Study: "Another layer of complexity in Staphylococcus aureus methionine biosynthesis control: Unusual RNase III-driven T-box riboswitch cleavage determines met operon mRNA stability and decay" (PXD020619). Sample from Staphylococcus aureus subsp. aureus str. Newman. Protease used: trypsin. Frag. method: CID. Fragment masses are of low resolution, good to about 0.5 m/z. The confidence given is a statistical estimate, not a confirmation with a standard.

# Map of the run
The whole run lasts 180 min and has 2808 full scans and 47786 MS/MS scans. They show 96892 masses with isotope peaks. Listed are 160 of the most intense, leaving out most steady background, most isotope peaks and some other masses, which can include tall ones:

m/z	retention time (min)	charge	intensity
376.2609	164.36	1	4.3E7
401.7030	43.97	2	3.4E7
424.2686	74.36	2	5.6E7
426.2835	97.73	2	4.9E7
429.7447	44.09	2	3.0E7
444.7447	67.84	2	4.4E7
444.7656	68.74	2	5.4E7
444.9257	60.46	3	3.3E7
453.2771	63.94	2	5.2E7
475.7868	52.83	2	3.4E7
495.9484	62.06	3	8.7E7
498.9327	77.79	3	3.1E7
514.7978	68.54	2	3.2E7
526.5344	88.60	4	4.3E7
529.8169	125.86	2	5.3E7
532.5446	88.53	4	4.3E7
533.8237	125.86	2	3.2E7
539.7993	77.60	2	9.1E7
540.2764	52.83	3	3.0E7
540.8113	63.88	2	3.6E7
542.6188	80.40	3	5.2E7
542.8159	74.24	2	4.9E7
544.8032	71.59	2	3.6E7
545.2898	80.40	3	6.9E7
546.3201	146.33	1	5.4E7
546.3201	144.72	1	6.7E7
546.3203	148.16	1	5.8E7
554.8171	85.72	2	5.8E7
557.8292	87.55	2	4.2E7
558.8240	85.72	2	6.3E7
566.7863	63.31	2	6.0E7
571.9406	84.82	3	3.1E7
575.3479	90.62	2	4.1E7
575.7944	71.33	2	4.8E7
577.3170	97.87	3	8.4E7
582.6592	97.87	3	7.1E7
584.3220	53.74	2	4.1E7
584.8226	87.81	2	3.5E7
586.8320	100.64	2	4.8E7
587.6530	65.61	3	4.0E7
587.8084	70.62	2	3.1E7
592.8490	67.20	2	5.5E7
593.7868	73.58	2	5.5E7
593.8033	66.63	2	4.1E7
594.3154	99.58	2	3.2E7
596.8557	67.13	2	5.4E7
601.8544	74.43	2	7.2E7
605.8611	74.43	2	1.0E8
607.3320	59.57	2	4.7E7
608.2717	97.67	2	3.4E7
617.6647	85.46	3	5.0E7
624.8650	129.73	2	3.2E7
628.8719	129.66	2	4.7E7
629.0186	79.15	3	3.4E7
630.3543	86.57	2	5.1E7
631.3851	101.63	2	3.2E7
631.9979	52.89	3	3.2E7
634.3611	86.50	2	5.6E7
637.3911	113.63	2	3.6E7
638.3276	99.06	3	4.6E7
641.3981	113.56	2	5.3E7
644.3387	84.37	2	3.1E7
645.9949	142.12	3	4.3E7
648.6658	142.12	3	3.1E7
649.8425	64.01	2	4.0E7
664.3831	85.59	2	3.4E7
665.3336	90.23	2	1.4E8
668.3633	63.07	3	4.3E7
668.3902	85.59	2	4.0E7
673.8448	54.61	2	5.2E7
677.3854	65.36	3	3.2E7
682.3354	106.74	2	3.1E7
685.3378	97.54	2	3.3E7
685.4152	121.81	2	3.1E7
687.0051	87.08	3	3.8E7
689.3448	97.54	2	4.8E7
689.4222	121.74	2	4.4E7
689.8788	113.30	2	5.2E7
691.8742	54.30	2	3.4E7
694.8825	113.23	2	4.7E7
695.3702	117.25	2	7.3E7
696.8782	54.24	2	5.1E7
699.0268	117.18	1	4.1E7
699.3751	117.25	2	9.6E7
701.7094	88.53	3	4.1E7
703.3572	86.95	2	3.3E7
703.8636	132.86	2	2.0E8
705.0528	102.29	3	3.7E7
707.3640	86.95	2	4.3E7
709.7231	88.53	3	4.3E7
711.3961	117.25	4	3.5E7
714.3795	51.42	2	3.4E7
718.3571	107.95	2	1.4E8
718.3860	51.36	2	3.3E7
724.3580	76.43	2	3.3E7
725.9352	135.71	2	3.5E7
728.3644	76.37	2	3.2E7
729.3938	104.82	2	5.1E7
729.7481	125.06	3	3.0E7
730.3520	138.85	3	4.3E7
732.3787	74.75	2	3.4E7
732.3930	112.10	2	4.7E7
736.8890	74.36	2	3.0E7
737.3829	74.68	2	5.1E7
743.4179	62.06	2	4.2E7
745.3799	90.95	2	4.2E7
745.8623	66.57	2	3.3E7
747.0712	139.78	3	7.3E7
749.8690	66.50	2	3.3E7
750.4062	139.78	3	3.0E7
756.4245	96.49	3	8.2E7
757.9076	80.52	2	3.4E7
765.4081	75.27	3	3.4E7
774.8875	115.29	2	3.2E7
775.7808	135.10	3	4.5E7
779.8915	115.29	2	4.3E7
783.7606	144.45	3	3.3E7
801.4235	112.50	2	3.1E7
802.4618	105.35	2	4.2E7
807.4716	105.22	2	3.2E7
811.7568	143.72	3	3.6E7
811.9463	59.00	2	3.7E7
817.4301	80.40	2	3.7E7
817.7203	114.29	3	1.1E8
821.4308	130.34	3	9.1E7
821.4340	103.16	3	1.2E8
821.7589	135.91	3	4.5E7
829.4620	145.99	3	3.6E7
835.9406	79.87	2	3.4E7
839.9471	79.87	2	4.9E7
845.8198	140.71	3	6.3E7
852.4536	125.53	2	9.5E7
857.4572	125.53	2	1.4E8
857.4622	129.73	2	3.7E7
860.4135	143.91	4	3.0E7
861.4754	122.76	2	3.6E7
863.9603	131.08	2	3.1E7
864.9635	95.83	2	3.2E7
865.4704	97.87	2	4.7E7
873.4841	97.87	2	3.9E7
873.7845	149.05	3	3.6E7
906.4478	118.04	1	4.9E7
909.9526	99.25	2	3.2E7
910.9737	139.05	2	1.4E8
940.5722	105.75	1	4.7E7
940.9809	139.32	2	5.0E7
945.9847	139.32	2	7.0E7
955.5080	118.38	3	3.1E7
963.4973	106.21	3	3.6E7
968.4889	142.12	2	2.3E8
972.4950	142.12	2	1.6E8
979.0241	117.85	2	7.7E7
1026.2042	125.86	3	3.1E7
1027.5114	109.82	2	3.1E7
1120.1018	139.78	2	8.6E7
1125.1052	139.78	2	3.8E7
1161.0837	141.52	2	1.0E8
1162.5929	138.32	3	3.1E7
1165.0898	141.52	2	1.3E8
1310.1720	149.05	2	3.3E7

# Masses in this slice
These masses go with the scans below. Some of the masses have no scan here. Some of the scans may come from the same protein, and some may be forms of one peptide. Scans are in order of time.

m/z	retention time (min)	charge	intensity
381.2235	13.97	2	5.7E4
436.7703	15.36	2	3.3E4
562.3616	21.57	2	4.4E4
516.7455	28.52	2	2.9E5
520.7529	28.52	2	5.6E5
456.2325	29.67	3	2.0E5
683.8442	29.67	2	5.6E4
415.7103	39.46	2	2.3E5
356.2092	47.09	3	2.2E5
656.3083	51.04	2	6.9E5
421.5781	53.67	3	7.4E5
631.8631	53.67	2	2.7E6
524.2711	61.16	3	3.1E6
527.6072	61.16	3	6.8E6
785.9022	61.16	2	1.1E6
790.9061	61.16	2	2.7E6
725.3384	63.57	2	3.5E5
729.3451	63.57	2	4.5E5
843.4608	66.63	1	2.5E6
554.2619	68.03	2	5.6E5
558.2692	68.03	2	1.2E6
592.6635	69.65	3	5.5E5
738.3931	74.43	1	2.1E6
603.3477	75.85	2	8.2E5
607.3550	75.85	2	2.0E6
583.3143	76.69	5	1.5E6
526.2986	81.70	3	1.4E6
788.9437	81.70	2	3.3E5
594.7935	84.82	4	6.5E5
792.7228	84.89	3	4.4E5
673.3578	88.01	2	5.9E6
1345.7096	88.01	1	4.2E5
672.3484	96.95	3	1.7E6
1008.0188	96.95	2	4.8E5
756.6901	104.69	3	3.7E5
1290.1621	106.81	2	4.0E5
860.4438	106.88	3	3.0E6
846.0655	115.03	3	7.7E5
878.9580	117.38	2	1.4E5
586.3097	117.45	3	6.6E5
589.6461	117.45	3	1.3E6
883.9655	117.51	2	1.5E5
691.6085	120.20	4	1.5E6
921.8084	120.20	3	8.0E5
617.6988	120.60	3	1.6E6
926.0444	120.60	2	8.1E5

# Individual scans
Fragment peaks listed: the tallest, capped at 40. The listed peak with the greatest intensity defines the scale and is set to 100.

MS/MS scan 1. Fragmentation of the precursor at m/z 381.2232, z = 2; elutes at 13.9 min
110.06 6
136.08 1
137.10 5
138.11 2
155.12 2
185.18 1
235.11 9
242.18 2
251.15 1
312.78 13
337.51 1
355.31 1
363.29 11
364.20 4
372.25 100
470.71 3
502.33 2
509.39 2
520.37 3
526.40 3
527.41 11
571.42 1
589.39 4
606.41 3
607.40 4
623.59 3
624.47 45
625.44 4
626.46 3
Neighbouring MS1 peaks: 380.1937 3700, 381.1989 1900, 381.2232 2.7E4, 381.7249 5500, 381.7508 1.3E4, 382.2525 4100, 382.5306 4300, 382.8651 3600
Leading candidate: HPTIASK[Label:13C(6)15N(2)]
Conf.: firm
Source protein: Phosphoribosylformylglycinamidine synthase subunit PurL (purL, A6QFS7)
Fragment ions: 137.10: y1-H2O+, 155.12: y1+, 235.11: b2+, 242.18: y2+, 312.78: y6++, 372.25: p-H2O++, 502.33: b5-H2O+, 509.39: y5-H2O+, 520.37: b5+, 527.41: y5+, 589.39: b6-H2O+, 606.41: y6-H2O+, 624.47: y6+, 625.44: y6+ iso1

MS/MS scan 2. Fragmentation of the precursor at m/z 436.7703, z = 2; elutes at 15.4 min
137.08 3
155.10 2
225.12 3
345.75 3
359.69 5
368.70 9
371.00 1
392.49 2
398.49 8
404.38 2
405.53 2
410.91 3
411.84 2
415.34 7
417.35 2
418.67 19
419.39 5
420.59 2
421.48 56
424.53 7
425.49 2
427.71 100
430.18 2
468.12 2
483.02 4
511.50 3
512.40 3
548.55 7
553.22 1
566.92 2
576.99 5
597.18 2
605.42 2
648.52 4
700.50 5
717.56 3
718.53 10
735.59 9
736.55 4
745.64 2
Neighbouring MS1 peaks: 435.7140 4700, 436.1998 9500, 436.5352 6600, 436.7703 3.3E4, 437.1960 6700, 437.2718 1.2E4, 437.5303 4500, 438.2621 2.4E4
Leading candidate: HSK[Label:13C(6)15N(2)]PFLK[Label:13C(6)15N(2)]
Conf.: firm
Source protein: Phosphoribosylformylglycinamidine synthase subunit PurL (purL, A6QFS7)
Fragment ions: 137.08: y1-H2O+, 225.12: b2+, 368.70: y6++, 415.34: y3+, 427.71: p-H2O++, 512.40: y4+, 605.42: b5+, 648.52: y5+, 700.50: b6-H2O+, 717.56: y6-H2O+, 718.53: b6+ or y6-NH3+, 735.59: y6+, 736.55: y6+ iso1

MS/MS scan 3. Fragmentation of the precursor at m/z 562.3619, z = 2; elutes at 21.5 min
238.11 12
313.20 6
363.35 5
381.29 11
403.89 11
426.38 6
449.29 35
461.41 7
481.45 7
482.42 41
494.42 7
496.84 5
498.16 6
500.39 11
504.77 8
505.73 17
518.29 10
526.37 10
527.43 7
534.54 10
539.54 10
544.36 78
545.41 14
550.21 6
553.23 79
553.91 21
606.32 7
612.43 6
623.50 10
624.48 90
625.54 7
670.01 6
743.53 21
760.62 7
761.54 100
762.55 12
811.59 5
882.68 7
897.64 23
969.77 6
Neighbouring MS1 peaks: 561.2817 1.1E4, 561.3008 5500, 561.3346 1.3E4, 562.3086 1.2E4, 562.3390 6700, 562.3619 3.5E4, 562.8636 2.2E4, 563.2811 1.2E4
Leading candidate: LLK[Label:13C(6)15N(2)]HPTIASK[Label:13C(6)15N(2)]
Conf.: firm
Source protein: Phosphoribosylformylglycinamidine synthase subunit PurL (purL, A6QFS7)
Fragment ions: 313.20: y3+, 363.35: b3+, 381.29: y7++, 426.38: y4+, 449.29: y8++, 482.42: b4-H2O+, 500.39: b4+, 553.23: p-H2O++, 624.48: y6+, 625.54: y6+ iso1, 743.53: y7-H2O+, 761.54: y7+, 762.55: y7+ iso1, 811.59: b7+, 882.68: b8+, 897.64: y8+, 969.77: b9+

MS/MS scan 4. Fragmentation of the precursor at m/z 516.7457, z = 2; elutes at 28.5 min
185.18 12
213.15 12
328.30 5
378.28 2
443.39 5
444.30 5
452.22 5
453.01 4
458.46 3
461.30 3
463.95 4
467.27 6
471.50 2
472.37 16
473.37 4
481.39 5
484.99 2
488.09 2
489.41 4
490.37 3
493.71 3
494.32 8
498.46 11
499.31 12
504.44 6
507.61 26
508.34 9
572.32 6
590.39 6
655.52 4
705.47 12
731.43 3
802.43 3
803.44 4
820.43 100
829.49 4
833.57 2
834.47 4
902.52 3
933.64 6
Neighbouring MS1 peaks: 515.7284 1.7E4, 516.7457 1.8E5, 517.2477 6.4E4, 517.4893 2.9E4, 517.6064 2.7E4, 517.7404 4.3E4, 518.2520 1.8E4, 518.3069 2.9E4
Leading candidate: VLDDEKENA
Conf.: firm
Source protein: Phosphoribosylformylglycinamidine synthase subunit PurS (purS, A0A0H3JUS1)
Fragment ions: 185.18: a2+, 213.15: b2+, 328.30: b3+, 444.30: y4-NH3+, 461.30: y4+, 467.27: y8++, 472.37: b8++, 507.61: p-H2O++, 590.39: y5+, 705.47: y6+, 802.43: y7-H2O+, 803.44: y7-NH3+, 820.43: y7+, 829.49: b7+, 933.64: y8+

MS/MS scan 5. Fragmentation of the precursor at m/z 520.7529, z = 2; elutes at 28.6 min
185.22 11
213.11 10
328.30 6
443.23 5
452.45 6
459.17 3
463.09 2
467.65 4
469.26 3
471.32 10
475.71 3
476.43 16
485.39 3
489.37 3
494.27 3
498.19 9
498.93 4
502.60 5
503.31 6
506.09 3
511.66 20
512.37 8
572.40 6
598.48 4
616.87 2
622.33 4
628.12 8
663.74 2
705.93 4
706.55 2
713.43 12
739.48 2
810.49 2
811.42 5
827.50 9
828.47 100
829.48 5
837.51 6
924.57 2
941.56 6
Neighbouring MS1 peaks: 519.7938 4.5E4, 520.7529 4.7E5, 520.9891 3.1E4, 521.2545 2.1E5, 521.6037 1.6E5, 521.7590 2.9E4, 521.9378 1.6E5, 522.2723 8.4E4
Compared with scan 4, the neutral mass is about 8.01 Da heavier. Recurring here: scan 4's b2+ and b3+. Shifted by that mass, divided by the ion's charge: scan 4's b7+ to 837.51, b8++ to 476.43, y4+ to 469.26, y5+ to 598.48, y6+ to 713.43.
Leading candidate: VLDDEK[Label:13C(6)15N(2)]ENA
Conf.: firm
Source protein: Phosphoribosylformylglycinamidine synthase subunit PurS (purS, A0A0H3JUS1)
Fragment ions: 185.22: a2+, 213.11: b2+, 328.30: b3+, 443.23: b4+, 469.26: y4+, 471.32: y8++, 476.43: b8++, 511.66: p-H2O++, 572.40: b5+, 598.48: y5+, 713.43: y6+, 810.49: y7-H2O+, 811.42: y7-NH3+, 828.47: y7+, 829.48: y7+ iso1, 837.51: b7+, 924.57: y8-NH3+, 941.56: y8+

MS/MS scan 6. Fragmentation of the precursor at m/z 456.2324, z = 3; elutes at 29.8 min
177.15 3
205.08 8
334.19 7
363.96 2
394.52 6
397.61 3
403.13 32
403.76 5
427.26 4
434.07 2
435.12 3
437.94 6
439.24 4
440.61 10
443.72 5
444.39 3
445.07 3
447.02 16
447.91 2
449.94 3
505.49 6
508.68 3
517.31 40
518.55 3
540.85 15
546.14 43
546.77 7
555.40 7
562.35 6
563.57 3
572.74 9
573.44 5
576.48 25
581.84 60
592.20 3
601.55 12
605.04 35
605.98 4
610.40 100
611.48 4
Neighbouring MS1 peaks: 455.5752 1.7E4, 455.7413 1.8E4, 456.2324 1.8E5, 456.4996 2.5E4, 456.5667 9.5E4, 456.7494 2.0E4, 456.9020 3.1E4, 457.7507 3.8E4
Leading candidate: FGELDNK[Label:13C(6)15N(2)]QNQR[Label:13C(6)15N(4)]
Conf.: firm
Source protein: Phosphoribosylformylglycinamidine synthase subunit PurL (purL, A6QFS7)
Fragment ions: 177.15: a2+, 205.08: b2+, 334.19: b3+, 403.13: y6++, 427.26: y3+, 447.02: b4+, 447.91: b4+ iso1, 517.31: y8++, 555.40: y4+, 562.35: b5+, 572.74: y9-H2O++, 581.84: y9++, 601.55: y10-H2O++, 610.40: y10++

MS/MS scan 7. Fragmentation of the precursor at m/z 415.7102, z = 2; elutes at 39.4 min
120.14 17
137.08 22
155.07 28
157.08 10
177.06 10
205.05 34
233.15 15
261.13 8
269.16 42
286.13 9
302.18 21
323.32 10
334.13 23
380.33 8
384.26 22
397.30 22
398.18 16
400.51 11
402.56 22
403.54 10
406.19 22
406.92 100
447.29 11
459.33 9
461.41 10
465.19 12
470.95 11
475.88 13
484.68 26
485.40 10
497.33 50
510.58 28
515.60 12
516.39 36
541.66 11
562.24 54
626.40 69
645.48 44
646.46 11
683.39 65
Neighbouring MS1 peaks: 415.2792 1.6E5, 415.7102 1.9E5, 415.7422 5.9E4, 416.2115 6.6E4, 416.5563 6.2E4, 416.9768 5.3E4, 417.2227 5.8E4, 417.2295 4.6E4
Relative to scan 6, this peptide measures about 536.27 Da lighter. Recurring here: that scan's b2+, b3+, b4+ and b5+.
Leading candidate: FGELDNK[Label:13C(6)15N(2)]
Conf.: firm
Source protein: Phosphoribosylformylglycinamidine synthase subunit PurL (purL, A6QFS7)
Fragment ions: 137.08: y1-H2O+, 155.07: y1+, 177.06: a2+, 205.05: b2+, 269.16: y2+, 334.13: b3+, 384.26: y3+, 406.92: p-H2O++, 447.29: b4+, 497.33: y4+, 562.24: b5+, 626.40: y5+, 683.39: y6+

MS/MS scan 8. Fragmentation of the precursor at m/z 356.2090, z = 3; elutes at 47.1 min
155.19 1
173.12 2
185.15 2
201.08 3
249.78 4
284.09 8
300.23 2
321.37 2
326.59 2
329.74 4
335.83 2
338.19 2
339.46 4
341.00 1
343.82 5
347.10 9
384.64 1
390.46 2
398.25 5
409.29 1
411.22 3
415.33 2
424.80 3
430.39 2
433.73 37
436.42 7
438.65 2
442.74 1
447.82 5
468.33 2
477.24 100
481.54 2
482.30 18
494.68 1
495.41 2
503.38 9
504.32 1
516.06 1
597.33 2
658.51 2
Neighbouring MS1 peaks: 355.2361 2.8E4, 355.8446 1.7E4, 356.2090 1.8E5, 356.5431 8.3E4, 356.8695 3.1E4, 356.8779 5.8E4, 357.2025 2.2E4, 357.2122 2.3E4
Leading candidate: LSAHYGLGLK[Label:13C(6)15N(2)]
Conf.: firm
Source protein: Phosphoribosylformylglycinamidine synthase subunit PurL (purL, A6QFS7)
Fragment ions: 173.12: a2+, 201.08: b2+, 329.74: y6++, 398.25: y7++, 433.73: y8++, 477.24: y9++, 495.41: y5+, 658.51: y6+

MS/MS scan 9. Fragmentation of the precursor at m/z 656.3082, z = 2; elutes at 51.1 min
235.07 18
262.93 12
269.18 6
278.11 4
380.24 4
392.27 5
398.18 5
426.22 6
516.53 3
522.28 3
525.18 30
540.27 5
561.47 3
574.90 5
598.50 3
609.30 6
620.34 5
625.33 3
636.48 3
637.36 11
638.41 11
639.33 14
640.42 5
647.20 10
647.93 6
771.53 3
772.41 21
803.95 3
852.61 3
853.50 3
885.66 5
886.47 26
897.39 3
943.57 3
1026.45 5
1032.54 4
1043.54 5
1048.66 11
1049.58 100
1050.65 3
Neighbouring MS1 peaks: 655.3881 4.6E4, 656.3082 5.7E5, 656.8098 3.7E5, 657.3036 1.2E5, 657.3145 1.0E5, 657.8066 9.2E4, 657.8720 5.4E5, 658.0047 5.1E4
Leading candidate: YVYNNPYEGGK[Label:13C(6)15N(2)]
Conf.: firm
Source protein: Phosphoribosylformylglycinamidine synthase subunit PurL (purL, A6QFS7)
Fragment ions: 235.07: a2+, 269.18: y3+, 380.24: y4-H2O+, 426.22: b3+, 522.28: b4-H2O+, 525.18: y9++, 540.27: b4+, 574.90: y10++, 637.36: b5-NH3+, 647.20: p-H2O++, 772.41: y7+, 886.47: y8+, 897.39: b7-NH3+, 1026.45: b8-NH3+, 1032.54: y9-NH3+, 1043.54: b8+, 1049.58: y9+, 1050.65: y9+ iso1

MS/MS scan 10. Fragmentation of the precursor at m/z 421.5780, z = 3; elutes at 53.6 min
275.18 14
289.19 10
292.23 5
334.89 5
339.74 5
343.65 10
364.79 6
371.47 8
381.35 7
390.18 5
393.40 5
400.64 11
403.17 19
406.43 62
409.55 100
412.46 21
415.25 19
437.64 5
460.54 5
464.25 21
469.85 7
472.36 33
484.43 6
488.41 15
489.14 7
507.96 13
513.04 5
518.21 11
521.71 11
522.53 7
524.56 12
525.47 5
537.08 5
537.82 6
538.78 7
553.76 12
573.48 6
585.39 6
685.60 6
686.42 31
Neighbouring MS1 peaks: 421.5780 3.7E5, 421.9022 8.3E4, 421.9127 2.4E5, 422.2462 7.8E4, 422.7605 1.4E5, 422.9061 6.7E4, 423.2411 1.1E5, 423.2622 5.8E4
Leading candidate: VHNIITTLSEK[Label:13C(6)15N(2)]
Conf.: firm
Source protein: Phosphoribosylformylglycinamidine synthase subunit PurS (purS, A0A0H3JUS1)
Fragment ions: 289.19: b5++, 339.74: b6++, 343.65: y6++, 371.47: y3+, 400.64: y7++, 464.25: b4+, 484.43: y4+, 585.39: y5+, 686.42: y6+

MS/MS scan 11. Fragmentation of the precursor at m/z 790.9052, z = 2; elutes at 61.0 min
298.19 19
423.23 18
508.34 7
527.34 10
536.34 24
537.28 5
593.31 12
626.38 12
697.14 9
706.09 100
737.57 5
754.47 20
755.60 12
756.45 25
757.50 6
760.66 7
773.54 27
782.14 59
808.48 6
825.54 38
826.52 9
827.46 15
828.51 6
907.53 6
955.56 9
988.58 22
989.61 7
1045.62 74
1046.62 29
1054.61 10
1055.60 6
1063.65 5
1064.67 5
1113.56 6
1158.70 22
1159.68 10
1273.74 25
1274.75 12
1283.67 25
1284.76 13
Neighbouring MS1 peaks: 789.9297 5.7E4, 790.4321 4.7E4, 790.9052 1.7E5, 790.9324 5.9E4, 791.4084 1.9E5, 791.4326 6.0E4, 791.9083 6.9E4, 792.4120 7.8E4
Leading candidate: AVHDLGYAQVNDIR[Label:13C(6)15N(4)]
Conf.: firm
Source protein: Phosphoribosylformylglycinamidine synthase subunit PurS (purS, A0A0H3JUS1)
Fragment ions: 298.19: y2+, 423.23: b4+, 508.34: a5+, 527.34: y4+, 536.34: b5+, 537.28: b5+ iso1, 593.31: b6+, 626.38: y5+, 697.14: y12-H2O++, 706.09: y12++, 737.57: y6-NH3+, 754.47: y6+, 756.45: b7+, 757.50: b7+ iso1, 782.14: p-H2O++, 808.48: y7-NH3+, 825.54: y7+, 826.52: y7+ iso1, 827.46: b8+, 828.51: b8+ iso1, 955.56: b9+, 988.58: y8+, 989.61: y8+ iso1, 1045.62: y9+, 1046.62: y9+ iso1, 1054.61: b10+, 1055.60: b10+ iso1, 1158.70: y10+, 1159.68: y10+ iso1, 1273.74: y11+, 1274.75: y11+ iso1, 1283.67: b12+, 1284.76: b12+ iso1

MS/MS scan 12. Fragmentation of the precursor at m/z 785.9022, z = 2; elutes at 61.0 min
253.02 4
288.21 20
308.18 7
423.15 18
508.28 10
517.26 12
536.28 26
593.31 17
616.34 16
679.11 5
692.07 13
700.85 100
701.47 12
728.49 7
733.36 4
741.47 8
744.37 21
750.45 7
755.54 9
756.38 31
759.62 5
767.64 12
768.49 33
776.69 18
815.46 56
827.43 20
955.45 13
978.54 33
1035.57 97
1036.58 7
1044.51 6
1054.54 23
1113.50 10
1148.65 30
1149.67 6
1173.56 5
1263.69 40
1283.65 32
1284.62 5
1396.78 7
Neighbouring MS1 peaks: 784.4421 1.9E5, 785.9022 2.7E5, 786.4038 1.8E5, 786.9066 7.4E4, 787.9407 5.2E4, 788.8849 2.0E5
Against scan 11, the neutral mass is about 10.01 Da lighter. The peaks in common include that scan's b4+, b5+, b6+, b7+, b8+, b9+, b10+ and b12+. Moved by the same mass: that scan's y2+ to 288.21, y4+ to 517.26, y5+ to 616.34, y6+ to 744.37, y7+ to 815.46.
Leading candidate: AVHDLGYAQVNDIR
Conf.: firm
Source protein: Phosphoribosylformylglycinamidine synthase subunit PurS (purS, A0A0H3JUS1)
Fragment ions: 288.21: y2+, 308.18: b3+, 423.15: b4+, 508.28: a5+, 517.26: y4+, 536.28: b5+, 593.31: b6+, 616.34: y5+, 692.07: y12-H2O++, 700.85: y12++, 728.49: a7+, 741.47: y13-H2O++, 744.37: y6+, 750.45: y13++, 756.38: b7+, 776.69: p-H2O++, 815.46: y7+, 827.43: b8+, 955.45: b9+, 978.54: y8+, 1035.57: y9+, 1054.54: b10+, 1148.65: y10+, 1149.67: y10+ iso1, 1263.69: y11+, 1283.65: b12+, 1284.62: b12+ iso1, 1396.78: b13+

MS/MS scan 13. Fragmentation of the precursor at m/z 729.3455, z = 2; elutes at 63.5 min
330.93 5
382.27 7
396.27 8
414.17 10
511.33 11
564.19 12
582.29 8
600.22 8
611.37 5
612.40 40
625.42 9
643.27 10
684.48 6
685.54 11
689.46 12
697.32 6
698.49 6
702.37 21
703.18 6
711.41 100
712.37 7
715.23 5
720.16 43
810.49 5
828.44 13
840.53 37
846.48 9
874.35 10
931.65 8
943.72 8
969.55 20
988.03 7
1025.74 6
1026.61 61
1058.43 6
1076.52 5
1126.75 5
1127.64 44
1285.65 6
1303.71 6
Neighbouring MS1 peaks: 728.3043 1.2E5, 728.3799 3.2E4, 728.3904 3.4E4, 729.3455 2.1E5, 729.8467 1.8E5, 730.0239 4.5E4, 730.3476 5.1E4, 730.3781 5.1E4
Leading candidate: GDGTTGEDITENLK[Label:13C(6)15N(2)]
Conf.: firm
Source protein: DNA ligase (ligA, A6QID2)
Fragment ions: 382.27: y3+, 414.17: b5-H2O+, 511.33: y4+, 564.19: y10++, 600.22: b7-H2O+, 612.40: y5+, 643.27: y12++, 715.23: b8-H2O+, 720.16: p-H2O++, 828.44: b9-H2O+, 840.53: y7+, 846.48: b9+, 969.55: y8+, 1026.61: y9+, 1058.43: b11-H2O+, 1076.52: b11+, 1127.64: y10+, 1303.71: b13+

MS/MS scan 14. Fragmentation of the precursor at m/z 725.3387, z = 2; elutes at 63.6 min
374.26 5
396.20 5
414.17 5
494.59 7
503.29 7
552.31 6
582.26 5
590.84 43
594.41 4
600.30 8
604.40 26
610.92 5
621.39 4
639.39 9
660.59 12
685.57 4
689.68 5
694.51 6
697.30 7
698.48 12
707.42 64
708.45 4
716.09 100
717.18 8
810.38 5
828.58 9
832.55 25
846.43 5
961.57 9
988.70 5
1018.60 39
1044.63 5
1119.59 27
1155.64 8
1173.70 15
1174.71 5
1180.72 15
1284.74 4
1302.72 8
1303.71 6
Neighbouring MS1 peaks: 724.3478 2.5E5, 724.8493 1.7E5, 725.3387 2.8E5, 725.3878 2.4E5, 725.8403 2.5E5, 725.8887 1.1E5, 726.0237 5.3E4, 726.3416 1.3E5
Relative to scan 13, this peptide measures about 8.01 Da lighter. Recurring here: that scan's b9+. Moved by the same mass: scan 13's y3+ to 374.26, y4+ to 503.29, y5+ to 604.40, y7+ to 832.55, y8+ to 961.57.
Leading candidate: GDGTTGEDITENLK
Conf.: firm
Source protein: DNA ligase (ligA, A6QID2)
Fragment ions: 374.26: y3+, 414.17: b5-H2O+, 503.29: y4+, 600.30: b7-H2O+, 604.40: y5+, 610.92: y11++, 639.39: y12++, 716.09: p-H2O++, 832.55: y7+, 846.43: b9+, 961.57: y8+, 1018.60: y9+, 1119.59: y10+

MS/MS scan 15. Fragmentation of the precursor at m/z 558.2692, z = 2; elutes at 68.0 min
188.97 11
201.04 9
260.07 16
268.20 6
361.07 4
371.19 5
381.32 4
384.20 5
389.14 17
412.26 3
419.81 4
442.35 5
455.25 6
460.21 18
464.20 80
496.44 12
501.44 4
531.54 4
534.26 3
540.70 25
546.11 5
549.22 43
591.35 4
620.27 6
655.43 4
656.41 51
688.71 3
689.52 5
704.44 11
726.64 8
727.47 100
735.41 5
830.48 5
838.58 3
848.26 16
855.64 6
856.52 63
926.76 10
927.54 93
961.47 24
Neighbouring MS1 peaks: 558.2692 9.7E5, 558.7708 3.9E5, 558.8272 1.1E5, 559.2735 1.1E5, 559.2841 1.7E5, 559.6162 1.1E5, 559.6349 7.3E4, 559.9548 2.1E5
Leading candidate: GMAEAC[Carbamidomethyl]DILK[Label:13C(6)15N(2)]
Conf.: firm
Source protein: Phosphoribosylformylglycinamidine synthase subunit PurL (purL, A6QFS7)
Fragment ions: 188.97: b2+, 260.07: b3+, 268.20: y2+, 371.19: b4-H2O+, 381.32: y3+, 389.14: b4+, 442.35: b5-H2O+, 455.25: y8-H2O++, 460.21: b5+, 464.20: y8++, 496.44: y4+, 549.22: p-H2O++, 620.27: b6+, 656.41: y5+, 727.47: y6+, 735.41: b7+, 830.48: b8-H2O+, 838.58: y7-H2O+, 848.26: b8+, 856.52: y7+, 927.54: y8+, 961.47: b9+

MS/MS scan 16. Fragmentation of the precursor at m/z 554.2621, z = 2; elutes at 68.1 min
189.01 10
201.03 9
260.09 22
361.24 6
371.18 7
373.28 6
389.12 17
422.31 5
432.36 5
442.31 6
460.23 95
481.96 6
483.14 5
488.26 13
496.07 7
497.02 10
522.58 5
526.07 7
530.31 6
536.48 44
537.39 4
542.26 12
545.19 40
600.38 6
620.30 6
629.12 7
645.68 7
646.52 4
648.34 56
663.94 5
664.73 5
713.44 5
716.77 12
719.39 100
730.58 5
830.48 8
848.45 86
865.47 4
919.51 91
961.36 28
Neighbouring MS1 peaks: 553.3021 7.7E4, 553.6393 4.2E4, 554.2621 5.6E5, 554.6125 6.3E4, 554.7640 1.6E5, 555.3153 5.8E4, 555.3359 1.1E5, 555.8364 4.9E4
Compared with scan 15, the neutral mass is about 8.01 Da lighter. Shared peaks include that scan's b2+, b3+, b4+, b5+, b6+ and b9+. Shifted by that mass: scan 15's y3+ to 373.28, y4+ to 488.26, y5+ to 648.34, y6+ to 719.39, y7+ to 848.45.
Leading candidate: GMAEAC[Carbamidomethyl]DILK
Conf.: firm
Source protein: Phosphoribosylformylglycinamidine synthase subunit PurL (purL, A6QFS7)
Fragment ions: 189.01: b2+, 260.09: b3+, 361.24: a4+, 371.18: b4-H2O+, 373.28: y3+, 389.12: b4+, 442.31: b5-H2O+, 460.23: b5+, 488.26: y4+, 545.19: p-H2O++, 620.30: b6+, 648.34: y5+, 719.39: y6+, 830.48: y7-H2O+, 848.45: y7+, 919.51: y8+, 961.36: b9+

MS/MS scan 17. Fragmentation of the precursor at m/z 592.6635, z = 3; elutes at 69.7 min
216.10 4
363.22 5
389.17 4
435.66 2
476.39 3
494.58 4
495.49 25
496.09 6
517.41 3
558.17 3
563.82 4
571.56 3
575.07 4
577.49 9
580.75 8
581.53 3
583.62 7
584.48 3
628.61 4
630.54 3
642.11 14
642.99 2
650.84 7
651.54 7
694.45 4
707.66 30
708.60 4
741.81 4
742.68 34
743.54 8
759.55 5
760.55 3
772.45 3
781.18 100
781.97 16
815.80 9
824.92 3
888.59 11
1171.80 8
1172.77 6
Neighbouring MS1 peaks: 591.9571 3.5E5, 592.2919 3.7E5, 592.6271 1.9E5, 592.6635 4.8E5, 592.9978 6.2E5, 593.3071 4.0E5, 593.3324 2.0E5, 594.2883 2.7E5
Leading candidate: SKFIEPSVEEIKLEK
Conf.: firm
Source protein: Phosphoribosylformylglycinamidine synthase subunit PurL (purL, A6QFS7)
Fragment ions: 216.10: b2+, 363.22: b3+, 389.17: y3+, 476.39: b4+, 494.58: y8++, 517.41: y4+, 577.49: y10-H2O++ or a5+, 630.54: y5+, 642.11: y11-H2O++, 650.84: y11++, 694.45: b12++, 707.66: y12++, 759.55: y6+, 760.55: y6+ iso1, 781.18: y13++, 815.80: b14++, 888.59: y7+ or b8+, 1171.80: y10+, 1172.77: y10+ iso1

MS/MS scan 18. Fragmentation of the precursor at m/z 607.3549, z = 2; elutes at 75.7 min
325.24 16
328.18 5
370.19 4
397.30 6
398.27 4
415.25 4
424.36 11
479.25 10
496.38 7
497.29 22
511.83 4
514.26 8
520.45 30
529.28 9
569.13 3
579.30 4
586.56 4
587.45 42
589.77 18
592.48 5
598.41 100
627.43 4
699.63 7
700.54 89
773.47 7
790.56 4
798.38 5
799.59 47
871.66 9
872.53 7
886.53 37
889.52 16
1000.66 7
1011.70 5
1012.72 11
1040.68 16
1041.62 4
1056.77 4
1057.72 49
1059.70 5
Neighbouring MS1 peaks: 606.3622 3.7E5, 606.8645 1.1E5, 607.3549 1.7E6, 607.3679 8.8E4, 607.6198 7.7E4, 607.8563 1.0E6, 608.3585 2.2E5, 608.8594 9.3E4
Leading candidate: GVGNSVIYVGLK[Label:13C(6)15N(2)]
Conf.: firm
Source protein: Phosphoribosylformylglycinamidine synthase subunit PurL (purL, A6QFS7)
Fragment ions: 325.24: y3+, 328.18: b4+, 397.30: b5-H2O+, 415.25: b5+, 424.36: y4+, 496.38: b6-H2O+, 497.29: b6-NH3+, 514.26: b6+, 520.45: y10-H2O++, 529.28: y10++, 587.45: y5+, 598.41: p-H2O++, 627.43: b7+, 700.54: y6+, 773.47: b8-NH3+, 790.56: b8+, 799.59: y7+, 871.66: b9-H2O+, 886.53: y8+, 889.52: b9+, 1000.66: y9+, 1040.68: y10-NH3+, 1057.72: y10+, 1059.70: b11+

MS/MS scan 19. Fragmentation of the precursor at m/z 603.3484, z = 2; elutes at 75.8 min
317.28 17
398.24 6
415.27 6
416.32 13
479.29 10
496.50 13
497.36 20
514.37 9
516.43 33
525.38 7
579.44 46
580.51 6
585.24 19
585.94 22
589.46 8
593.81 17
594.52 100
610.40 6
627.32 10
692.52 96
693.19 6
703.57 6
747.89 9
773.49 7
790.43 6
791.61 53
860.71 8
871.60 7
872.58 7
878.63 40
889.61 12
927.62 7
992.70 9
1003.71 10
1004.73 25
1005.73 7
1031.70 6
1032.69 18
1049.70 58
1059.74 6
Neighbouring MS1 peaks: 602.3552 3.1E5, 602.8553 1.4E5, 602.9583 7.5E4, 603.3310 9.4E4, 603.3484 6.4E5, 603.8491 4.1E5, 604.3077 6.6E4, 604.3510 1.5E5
Against scan 18, the neutral mass is about 8.01 Da lighter. The peaks in common include scan 18's b5+, b6+, b7+, b8+, b9+ and b11+. Shifted by that mass: that scan's y3+ to 317.28, y4+ to 416.32, y5+ to 579.44, y6+ to 692.52, y7+ to 791.61.
Leading candidate: GVGNSVIYVGLK
Conf.: firm
Source protein: Phosphoribosylformylglycinamidine synthase subunit PurL (purL, A6QFS7)
Fragment ions: 317.28: y3+, 398.24: b5-NH3+, 415.27: b5+, 416.32: y4+, 497.36: b6-NH3+, 514.37: b6+, 516.43: y10-H2O++, 525.38: y10++, 579.44: y5+, 580.51: y5+ iso1, 594.52: p-H2O++, 610.40: b7-NH3+, 627.32: b7+, 692.52: y6+, 773.49: b8-NH3+, 790.43: b8+, 791.61: y7+, 860.71: y8-H2O+, 871.60: b9-H2O+, 878.63: y8+, 889.61: b9+, 992.70: y9+, 1032.69: y10-NH3+, 1049.70: y10+, 1059.74: b11+

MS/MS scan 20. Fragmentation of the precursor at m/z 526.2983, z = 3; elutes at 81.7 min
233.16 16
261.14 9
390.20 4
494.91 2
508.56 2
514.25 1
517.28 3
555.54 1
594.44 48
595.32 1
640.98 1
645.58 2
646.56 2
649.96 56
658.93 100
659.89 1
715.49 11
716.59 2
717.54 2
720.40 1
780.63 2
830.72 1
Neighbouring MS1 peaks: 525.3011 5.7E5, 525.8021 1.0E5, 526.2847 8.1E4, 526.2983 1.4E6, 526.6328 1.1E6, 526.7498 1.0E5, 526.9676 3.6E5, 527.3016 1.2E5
Leading candidate: FIEPSVEEIK[Label:13C(6)15N(2)]LEK[Label:13C(6)15N(2)]
Conf.: good
Source protein: Phosphoribosylformylglycinamidine synthase subunit PurL (purL, A6QFS7)
Fragment ions: 233.16: a2+, 261.14: b2+, 390.20: b3+, 594.44: y10++, 646.56: y5+, 649.96: y11-H2O++, 658.93: y11++, 715.49: y12++

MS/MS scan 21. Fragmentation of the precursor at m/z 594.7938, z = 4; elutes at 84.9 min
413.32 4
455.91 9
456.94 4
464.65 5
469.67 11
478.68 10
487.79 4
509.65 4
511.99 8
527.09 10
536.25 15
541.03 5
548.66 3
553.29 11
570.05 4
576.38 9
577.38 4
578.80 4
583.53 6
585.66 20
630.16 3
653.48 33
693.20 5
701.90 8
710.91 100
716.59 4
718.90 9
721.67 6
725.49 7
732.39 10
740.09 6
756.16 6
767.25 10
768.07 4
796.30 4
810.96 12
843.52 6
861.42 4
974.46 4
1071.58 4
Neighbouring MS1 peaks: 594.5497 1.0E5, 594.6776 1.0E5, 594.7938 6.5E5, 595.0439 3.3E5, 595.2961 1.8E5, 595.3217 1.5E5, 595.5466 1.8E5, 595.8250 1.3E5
Leading candidate: VNHEFESLDLSSEVEKGESIK
Conf.: good
Source protein: Phosphoribosylformylglycinamidine synthase subunit PurL (purL, A6QFS7)
Fragment ions: 478.68: b8++, 536.25: b9++, 553.29: y10++, 653.48: y12++, 710.91: y13++, 767.25: y14++, 810.96: y15++, 843.52: b7+, 1071.58: b9+

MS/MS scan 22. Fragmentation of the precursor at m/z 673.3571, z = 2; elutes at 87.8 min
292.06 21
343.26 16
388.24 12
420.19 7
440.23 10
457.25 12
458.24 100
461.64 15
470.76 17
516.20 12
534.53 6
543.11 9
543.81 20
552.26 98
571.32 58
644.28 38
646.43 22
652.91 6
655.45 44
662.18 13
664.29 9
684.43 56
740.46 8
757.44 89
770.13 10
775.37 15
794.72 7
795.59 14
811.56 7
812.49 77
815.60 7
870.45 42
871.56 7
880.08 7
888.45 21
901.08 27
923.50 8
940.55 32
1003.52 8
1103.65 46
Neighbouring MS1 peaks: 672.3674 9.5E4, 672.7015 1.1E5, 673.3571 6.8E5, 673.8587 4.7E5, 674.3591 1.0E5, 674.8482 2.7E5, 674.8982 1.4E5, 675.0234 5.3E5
Leading candidate: EIYQQLIDSTK[Label:13C(6)15N(2)]
Conf.: firm
Source protein: Phosphoribosylformylglycinamidine synthase subunit PurL (purL, A6QFS7)
Fragment ions: 343.26: y3+, 388.24: b3-H2O+, 440.23: y4-H2O+, 458.24: y4+, 470.76: y8++, 516.20: b4-H2O+, 552.26: y9++, 571.32: y5+, 644.28: b5-H2O+, 664.29: p-H2O++, 684.43: y6+, 757.44: b6-H2O+, 775.37: b6+, 812.49: y7+, 870.45: b7-H2O+, 888.45: b7+, 923.50: y8-NH3+, 940.55: y8+, 1003.52: b8+, 1103.65: y9+

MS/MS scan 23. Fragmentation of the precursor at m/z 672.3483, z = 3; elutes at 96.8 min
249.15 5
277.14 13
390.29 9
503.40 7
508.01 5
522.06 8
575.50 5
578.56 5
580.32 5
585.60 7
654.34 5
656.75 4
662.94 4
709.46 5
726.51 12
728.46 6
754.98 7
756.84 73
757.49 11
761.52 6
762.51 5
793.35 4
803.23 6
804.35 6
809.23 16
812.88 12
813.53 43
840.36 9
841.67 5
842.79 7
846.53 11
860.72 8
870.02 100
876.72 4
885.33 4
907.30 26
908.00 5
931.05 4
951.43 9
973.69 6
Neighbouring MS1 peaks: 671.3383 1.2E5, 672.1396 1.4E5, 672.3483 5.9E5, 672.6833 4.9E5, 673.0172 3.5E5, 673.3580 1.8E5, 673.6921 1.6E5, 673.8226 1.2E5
Leading candidate: LYLIGDTK[Label:13C(6)15N(2)]DDFGGSQLEK[Label:13C(6)15N(2)]
Conf.: good
Source protein: Phosphoribosylformylglycinamidine synthase subunit PurL (purL, A6QFS7)
Fragment ions: 249.15: a2+, 277.14: b2+, 390.29: b3+, 503.40: b4+, 709.46: y7-NH3+, 726.51: y7+, 728.46: y13++, 756.84: y14++, 813.53: y15++, 870.02: y16++, 931.05: b17++, 951.43: y17++

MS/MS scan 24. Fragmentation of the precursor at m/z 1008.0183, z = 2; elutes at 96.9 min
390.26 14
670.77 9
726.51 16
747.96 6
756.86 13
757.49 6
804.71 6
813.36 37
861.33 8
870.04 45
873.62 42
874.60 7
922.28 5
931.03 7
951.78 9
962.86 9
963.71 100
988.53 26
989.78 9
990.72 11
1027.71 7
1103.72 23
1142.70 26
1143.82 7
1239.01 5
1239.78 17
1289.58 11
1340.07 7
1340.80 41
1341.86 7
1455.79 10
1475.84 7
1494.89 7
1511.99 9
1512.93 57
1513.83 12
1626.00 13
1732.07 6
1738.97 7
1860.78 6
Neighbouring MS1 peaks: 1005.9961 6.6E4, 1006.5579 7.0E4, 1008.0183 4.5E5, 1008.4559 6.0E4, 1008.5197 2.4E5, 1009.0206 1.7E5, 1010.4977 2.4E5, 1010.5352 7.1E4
Same neutral mass as scan 23, in a different charge state and at about the same time. Recurring here: scan 23's b3+, b17++, y7+, y14++, y15++, y16++ and y17++.
Leading candidate: LYLIGDTK[Label:13C(6)15N(2)]DDFGGSQLEK[Label:13C(6)15N(2)]
Conf.: firm
Source protein: Phosphoribosylformylglycinamidine synthase subunit PurL (purL, A6QFS7)
Fragment ions: 390.26: b3+, 670.77: y12++, 726.51: y7+, 747.96: y14-H2O++, 756.86: y14++, 804.71: y15-H2O++, 813.36: y15++, 861.33: y16-H2O++, 870.04: y16++, 873.62: y8+, 874.60: y8+ iso1, 931.03: b17++, 951.78: y17++, 988.53: y9+, 1027.71: b9+, 1103.72: y10+, 1142.70: b10+, 1143.82: b10+ iso1, 1239.78: y11+, 1289.58: b11+, 1340.80: y12+, 1341.86: y12+ iso1, 1455.79: y13+, 1494.89: y14-H2O+, 1512.93: y14+, 1513.83: y14+ iso1, 1626.00: y15+, 1732.07: b16+, 1738.97: y16+, 1860.78: b17+

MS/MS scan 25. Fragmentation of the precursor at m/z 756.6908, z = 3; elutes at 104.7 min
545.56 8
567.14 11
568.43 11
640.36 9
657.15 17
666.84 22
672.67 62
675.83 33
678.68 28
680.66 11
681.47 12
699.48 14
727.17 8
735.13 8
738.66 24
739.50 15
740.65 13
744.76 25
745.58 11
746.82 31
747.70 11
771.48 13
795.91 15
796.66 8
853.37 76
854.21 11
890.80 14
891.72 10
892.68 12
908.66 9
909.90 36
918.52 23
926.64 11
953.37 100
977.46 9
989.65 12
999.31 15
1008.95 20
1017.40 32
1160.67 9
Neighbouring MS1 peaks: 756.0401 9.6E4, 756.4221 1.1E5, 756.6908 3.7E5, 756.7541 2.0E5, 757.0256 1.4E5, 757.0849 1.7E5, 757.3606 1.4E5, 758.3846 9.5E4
Leading candidate: VNHDTPMLSLGNAFNEDDLR[Label:13C(6)15N(4)]
Conf.: good
Source protein: DNA ligase (ligA, A6QID2)
Fragment ions: 640.36: b12++ or y5-NH3+, 675.83: b13++, 771.48: y6+, 908.66: b8+, 918.52: y7+, 989.65: y8+, 1160.67: y10+

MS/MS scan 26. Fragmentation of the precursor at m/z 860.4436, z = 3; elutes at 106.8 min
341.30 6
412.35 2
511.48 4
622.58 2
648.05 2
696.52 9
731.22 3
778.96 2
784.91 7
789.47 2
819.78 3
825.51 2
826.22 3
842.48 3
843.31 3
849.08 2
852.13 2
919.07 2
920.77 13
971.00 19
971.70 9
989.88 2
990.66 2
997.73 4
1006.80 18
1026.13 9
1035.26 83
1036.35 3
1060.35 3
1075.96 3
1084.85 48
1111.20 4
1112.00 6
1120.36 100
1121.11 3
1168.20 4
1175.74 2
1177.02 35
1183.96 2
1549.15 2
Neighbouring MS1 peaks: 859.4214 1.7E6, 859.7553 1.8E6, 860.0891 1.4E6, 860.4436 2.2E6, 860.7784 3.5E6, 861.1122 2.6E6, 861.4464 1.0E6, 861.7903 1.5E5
Leading candidate: NLIAVGATPLAMTDC[Carbamidomethyl]LNYGSPEK[Label:13C(6)15N(2)]K[Label:13C(6)15N(2)]
Conf.: good
Source protein: Phosphoribosylformylglycinamidine synthase subunit PurL (purL, A6QFS7)
Fragment ions: 341.30: b3+, 412.35: b4+, 784.91: y22+++, 920.77: y16++, 971.00: y17++, 997.73: y18-H2O++, 1006.80: y18++, 1026.13: y19-H2O++, 1035.26: y19++, 1084.85: y20++, 1111.20: y21-H2O++, 1120.36: y21++, 1177.02: y22++

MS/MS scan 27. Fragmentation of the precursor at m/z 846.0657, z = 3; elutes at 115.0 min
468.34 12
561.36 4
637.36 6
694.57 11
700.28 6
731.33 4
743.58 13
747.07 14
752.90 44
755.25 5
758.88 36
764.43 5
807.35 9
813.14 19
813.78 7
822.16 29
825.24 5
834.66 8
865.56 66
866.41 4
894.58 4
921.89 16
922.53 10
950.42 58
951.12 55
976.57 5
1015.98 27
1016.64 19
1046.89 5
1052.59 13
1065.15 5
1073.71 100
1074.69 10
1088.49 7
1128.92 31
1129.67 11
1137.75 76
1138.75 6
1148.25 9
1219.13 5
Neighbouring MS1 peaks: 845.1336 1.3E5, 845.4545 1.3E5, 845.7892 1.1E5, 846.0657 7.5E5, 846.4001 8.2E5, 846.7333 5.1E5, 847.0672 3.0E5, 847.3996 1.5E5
Leading candidate: VYQDMGLSDQEYEK[Label:13C(6)15N(2)]VC[Carbamidomethyl]DILGR[Label:13C(6)15N(4)]
Conf.: firm
Source protein: Phosphoribosylformylglycinamidine synthase subunit PurL (purL, A6QFS7)
Fragment ions: 468.34: y4+, 637.36: b5+, 694.57: b6+, 743.58: y6+, 758.88: y19+++, 764.43: y12++, 807.35: b7+ or y20-H2O+++, 813.14: y13-H2O++ or y20+++, 822.16: y13++, 865.56: y14++, 894.58: b8+, 921.89: y15++, 950.42: y16++, 1015.98: y17++, 1073.71: y18++, 1128.92: y19-H2O++, 1137.75: y19++ or b10+, 1148.25: b19++, 1219.13: y20++

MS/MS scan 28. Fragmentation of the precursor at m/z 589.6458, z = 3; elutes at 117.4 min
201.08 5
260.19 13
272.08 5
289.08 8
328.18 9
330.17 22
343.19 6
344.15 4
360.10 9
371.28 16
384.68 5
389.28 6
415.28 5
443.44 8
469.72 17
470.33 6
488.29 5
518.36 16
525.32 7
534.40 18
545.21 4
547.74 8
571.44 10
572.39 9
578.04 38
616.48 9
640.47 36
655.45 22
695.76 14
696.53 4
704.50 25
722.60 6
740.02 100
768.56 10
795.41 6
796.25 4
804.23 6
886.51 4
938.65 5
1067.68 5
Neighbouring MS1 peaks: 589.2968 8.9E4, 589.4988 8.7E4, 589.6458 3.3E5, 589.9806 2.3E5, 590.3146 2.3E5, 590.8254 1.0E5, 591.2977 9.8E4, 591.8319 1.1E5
Leading candidate: C[Carbamidomethyl]QAQLVEGLIHFVSR[Label:13C(6)15N(4)]
Conf.: firm
Source protein: DNA ligase (ligA, A6QID2)
Fragment ions: 289.08: b2+, 328.18: y5++, 343.19: b3-NH3+, 360.10: b3+, 371.28: y3+, 384.68: y6++, 415.28: b7++, 469.72: y8++, 488.29: b4+, 518.36: y4+, 525.32: y9-H2O++, 534.40: y9++, 616.48: b11-H2O++, 640.47: y11++, 655.45: y5+, 695.76: y12-H2O++ or y12-NH3++, 704.50: y12++, 740.02: y13++, 768.56: y6+, 804.23: y14++, 886.51: b8+, 938.65: y8+, 1067.68: y9+

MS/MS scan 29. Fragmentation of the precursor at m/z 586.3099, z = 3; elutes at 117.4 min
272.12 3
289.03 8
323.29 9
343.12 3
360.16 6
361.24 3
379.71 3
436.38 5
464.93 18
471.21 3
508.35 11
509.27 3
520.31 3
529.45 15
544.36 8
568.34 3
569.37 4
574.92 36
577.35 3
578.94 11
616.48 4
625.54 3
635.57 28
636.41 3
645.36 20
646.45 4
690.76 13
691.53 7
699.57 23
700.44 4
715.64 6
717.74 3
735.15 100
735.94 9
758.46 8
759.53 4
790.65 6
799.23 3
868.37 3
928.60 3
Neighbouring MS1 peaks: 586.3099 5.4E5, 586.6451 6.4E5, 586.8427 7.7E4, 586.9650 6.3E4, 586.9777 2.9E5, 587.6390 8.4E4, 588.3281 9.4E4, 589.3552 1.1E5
Compared with scan 28, the neutral mass is about 10.01 Da lighter. The peaks in common include that scan's b2+ and b3+. Moved by the same mass, divided by the ion's charge: that scan's y4+ to 508.35, y5+ to 645.36, y5++ to 323.29, y6+ to 758.46, y6++ to 379.71.
Leading candidate: C[Carbamidomethyl]QAQLVEGLIHFVSR
Conf.: firm
Source protein: DNA ligase (ligA, A6QID2)
Fragment ions: 272.12: b2-NH3+, 289.03: b2+, 323.29: y5++, 360.16: b3+, 379.71: y6++, 436.38: y7++, 464.93: y8++, 471.21: b4-NH3+, 508.35: y4+, 509.27: y4+ iso1, 520.31: y9-H2O++, 529.45: y9++, 578.94: y10++, 625.54: b11++, 635.57: y11++, 645.36: y5+, 646.45: y5+ iso1, 699.57: y12++, 735.15: y13++, 758.46: y6+, 759.53: y6+ iso1, 928.60: y8+

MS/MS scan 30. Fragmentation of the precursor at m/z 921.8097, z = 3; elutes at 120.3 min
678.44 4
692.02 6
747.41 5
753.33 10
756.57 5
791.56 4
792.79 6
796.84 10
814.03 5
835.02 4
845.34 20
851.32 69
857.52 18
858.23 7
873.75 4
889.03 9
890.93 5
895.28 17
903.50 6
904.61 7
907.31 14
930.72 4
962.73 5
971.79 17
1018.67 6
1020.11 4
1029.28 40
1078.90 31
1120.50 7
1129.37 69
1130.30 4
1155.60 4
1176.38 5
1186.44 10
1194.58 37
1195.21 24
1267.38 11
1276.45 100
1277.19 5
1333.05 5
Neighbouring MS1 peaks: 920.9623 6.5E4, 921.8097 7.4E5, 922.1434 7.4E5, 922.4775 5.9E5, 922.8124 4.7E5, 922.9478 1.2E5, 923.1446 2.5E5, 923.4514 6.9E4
Leading candidate: VLYMTVDEVSDEKVHNIITTLSEK
Conf.: firm
Source protein: Phosphoribosylformylglycinamidine synthase subunit PurS (purS, A0A0H3JUS1)
Fragment ions: 678.44: y6+, 692.02: y12++, 753.33: y20+++, 756.57: y13++, 791.56: y7+, 814.03: y14++, 845.34: y22-H2O+++, 851.32: y22+++, 857.52: y15++, 889.03: y23+++, 904.61: y8+, 907.31: y16++, 930.72: b16++, 971.79: y17++, 1018.67: y9+, 1029.28: y18++, 1078.90: y19++, 1129.37: y20++, 1155.60: y10+, 1194.58: y21++, 1267.38: y22-H2O++, 1276.45: y22++

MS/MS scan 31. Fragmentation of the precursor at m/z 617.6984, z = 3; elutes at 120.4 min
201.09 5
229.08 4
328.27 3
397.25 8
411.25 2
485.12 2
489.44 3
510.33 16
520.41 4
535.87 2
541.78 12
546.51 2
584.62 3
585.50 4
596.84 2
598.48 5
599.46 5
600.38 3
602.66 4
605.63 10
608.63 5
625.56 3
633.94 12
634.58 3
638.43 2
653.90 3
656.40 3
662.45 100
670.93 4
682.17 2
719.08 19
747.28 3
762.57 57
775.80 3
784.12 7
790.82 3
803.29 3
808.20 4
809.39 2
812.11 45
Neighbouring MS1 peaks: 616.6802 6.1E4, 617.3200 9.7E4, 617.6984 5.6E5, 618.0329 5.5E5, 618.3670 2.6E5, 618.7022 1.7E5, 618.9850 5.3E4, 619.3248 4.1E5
Leading candidate: DIVSIGARPINLLNSLR
Conf.: firm
Source protein: Phosphoribosylformylglycinamidine synthase subunit PurL (purL, A6QFS7)
Fragment ions: 229.08: b2+, 328.27: b3+, 397.25: b4-H2O+, 489.44: y4+, 510.33: b5-H2O+, 520.41: y9++, 541.78: y15+++, 598.48: y10++, 602.66: y5+, 633.94: y11++, 638.43: b7-H2O+, 656.40: b7+, 662.45: y12++, 682.17: b13++, 719.08: y13++, 762.57: y14++, 812.11: y15++

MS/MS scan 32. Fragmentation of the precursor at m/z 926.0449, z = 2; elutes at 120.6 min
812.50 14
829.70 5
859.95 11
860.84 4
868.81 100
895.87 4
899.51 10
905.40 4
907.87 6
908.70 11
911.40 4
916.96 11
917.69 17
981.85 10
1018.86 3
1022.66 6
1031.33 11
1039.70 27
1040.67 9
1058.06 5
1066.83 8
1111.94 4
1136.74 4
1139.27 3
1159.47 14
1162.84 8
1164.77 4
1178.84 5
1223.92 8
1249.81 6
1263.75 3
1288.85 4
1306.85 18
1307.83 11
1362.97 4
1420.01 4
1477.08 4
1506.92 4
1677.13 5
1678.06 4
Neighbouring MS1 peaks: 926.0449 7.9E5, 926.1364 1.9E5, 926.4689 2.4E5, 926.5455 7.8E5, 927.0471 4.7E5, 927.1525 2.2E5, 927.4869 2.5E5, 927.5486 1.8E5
Leading candidate: DIVSIGARPINLLNSLR
Conf.: firm
Source protein: Phosphoribosylformylglycinamidine synthase subunit PurL (purL, A6QFS7)
Fragment ions: 812.50: b8+, 829.70: y7+, 868.81: y16++, 916.96: p-H2O++, 1039.70: y9+, 1040.67: y9+ iso1, 1136.74: b11+, 1178.84: y10-NH3+, 1306.85: y12-NH3+, 1307.83: y12-NH3+ iso1, 1362.97: b13+, 1420.01: y13-NH3+, 1506.92: y14-NH3+, 1677.13: b16+, 1678.06: b16+ iso1

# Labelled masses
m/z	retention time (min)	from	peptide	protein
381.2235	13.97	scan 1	HPTIASK[Label:13C(6)15N(2)]	purL
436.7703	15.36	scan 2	HSK[Label:13C(6)15N(2)]PFLK[Label:13C(6)15N(2)]	purL
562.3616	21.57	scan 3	LLK[Label:13C(6)15N(2)]HPTIASK[Label:13C(6)15N(2)]	purL
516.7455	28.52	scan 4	VLDDEKENA	purS
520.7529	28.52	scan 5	VLDDEK[Label:13C(6)15N(2)]ENA	purS
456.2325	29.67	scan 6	FGELDNK[Label:13C(6)15N(2)]QNQR[Label:13C(6)15N(4)]	purL
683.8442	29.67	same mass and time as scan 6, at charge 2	FGELDNK[Label:13C(6)15N(2)]QNQR[Label:13C(6)15N(4)]	purL
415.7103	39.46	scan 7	FGELDNK[Label:13C(6)15N(2)]	purL
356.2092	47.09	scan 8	LSAHYGLGLK[Label:13C(6)15N(2)]	purL
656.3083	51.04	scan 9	YVYNNPYEGGK[Label:13C(6)15N(2)]	purL
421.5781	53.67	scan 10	VHNIITTLSEK[Label:13C(6)15N(2)]	purS
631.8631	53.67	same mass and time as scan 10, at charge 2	VHNIITTLSEK[Label:13C(6)15N(2)]	purS
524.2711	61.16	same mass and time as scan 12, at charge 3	AVHDLGYAQVNDIR	purS
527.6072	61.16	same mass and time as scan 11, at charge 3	AVHDLGYAQVNDIR[Label:13C(6)15N(4)]	purS
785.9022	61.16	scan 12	AVHDLGYAQVNDIR	purS
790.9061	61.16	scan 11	AVHDLGYAQVNDIR[Label:13C(6)15N(4)]	purS
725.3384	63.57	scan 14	GDGTTGEDITENLK	ligA
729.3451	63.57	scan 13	GDGTTGEDITENLK[Label:13C(6)15N(2)]	ligA
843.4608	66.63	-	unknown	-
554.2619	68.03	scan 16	GMAEAC[Carbamidomethyl]DILK	purL
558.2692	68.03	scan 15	GMAEAC[Carbamidomethyl]DILK[Label:13C(6)15N(2)]	purL
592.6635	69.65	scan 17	SKFIEPSVEEIKLEK	purL
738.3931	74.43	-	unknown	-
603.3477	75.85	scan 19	GVGNSVIYVGLK	purL
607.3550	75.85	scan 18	GVGNSVIYVGLK[Label:13C(6)15N(2)]	purL
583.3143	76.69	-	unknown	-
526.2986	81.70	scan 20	FIEPSVEEIK[Label:13C(6)15N(2)]LEK[Label:13C(6)15N(2)]	purL
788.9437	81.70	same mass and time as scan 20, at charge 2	FIEPSVEEIK[Label:13C(6)15N(2)]LEK[Label:13C(6)15N(2)]	purL
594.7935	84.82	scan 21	VNHEFESLDLSSEVEKGESIK	purL
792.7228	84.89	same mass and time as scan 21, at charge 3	VNHEFESLDLSSEVEKGESIK	purL
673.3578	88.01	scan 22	EIYQQLIDSTK[Label:13C(6)15N(2)]	purL
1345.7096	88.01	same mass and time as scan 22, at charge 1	EIYQQLIDSTK[Label:13C(6)15N(2)]	purL
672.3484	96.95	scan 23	LYLIGDTK[Label:13C(6)15N(2)]DDFGGSQLEK[Label:13C(6)15N(2)]	purL
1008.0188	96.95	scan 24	LYLIGDTK[Label:13C(6)15N(2)]DDFGGSQLEK[Label:13C(6)15N(2)]	purL
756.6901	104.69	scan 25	VNHDTPMLSLGNAFNEDDLR[Label:13C(6)15N(4)]	ligA
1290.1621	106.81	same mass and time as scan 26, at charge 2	NLIAVGATPLAMTDC[Carbamidomethyl]LNYGSPEK[Label:13C(6)15N(2)]K[Label:13C(6)15N(2)]	purL
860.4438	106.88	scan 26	NLIAVGATPLAMTDC[Carbamidomethyl]LNYGSPEK[Label:13C(6)15N(2)]K[Label:13C(6)15N(2)]	purL
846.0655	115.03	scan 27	VYQDMGLSDQEYEK[Label:13C(6)15N(2)]VC[Carbamidomethyl]DILGR[Label:13C(6)15N(4)]	purL
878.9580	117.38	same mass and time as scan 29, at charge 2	C[Carbamidomethyl]QAQLVEGLIHFVSR	ligA
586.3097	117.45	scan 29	C[Carbamidomethyl]QAQLVEGLIHFVSR	ligA
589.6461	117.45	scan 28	C[Carbamidomethyl]QAQLVEGLIHFVSR[Label:13C(6)15N(4)]	ligA
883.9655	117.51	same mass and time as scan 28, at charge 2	C[Carbamidomethyl]QAQLVEGLIHFVSR[Label:13C(6)15N(4)]	ligA
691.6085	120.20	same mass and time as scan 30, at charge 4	VLYMTVDEVSDEKVHNIITTLSEK	purS
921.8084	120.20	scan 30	VLYMTVDEVSDEKVHNIITTLSEK	purS
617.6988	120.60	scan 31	DIVSIGARPINLLNSLR	purL
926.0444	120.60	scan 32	DIVSIGARPINLLNSLR	purL

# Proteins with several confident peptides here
- Scans 1, 2, 3, 6, 7, 8, 9, 15, 16, 17, 18, 19, 20, 21, 22, 23, 24, 26, 27, 31 and 32: 17 peptides of Phosphoribosylformylglycinamidine synthase subunit PurL (purL, A6QFS7). These scans cover residues 2-37, 59-65, 122-149, 206-217, 409-418, 463-473, 482-526, 574-591, 597-617 and 643-652 of its 729 residues.
- Scans 4, 5, 10, 11, 12 and 30: 4 peptides of Phosphoribosylformylglycinamidine synthase subunit PurS (purS, A0A0H3JUS1). These scans cover residues 25-38, 42-65 and 79-87 of its 87 residues.
- Scans 13, 14, 25, 28 and 29: 3 peptides of DNA ligase (ligA, A6QID2). These scans cover residues 73-92, 134-147 and 424-438 of its 667 residues.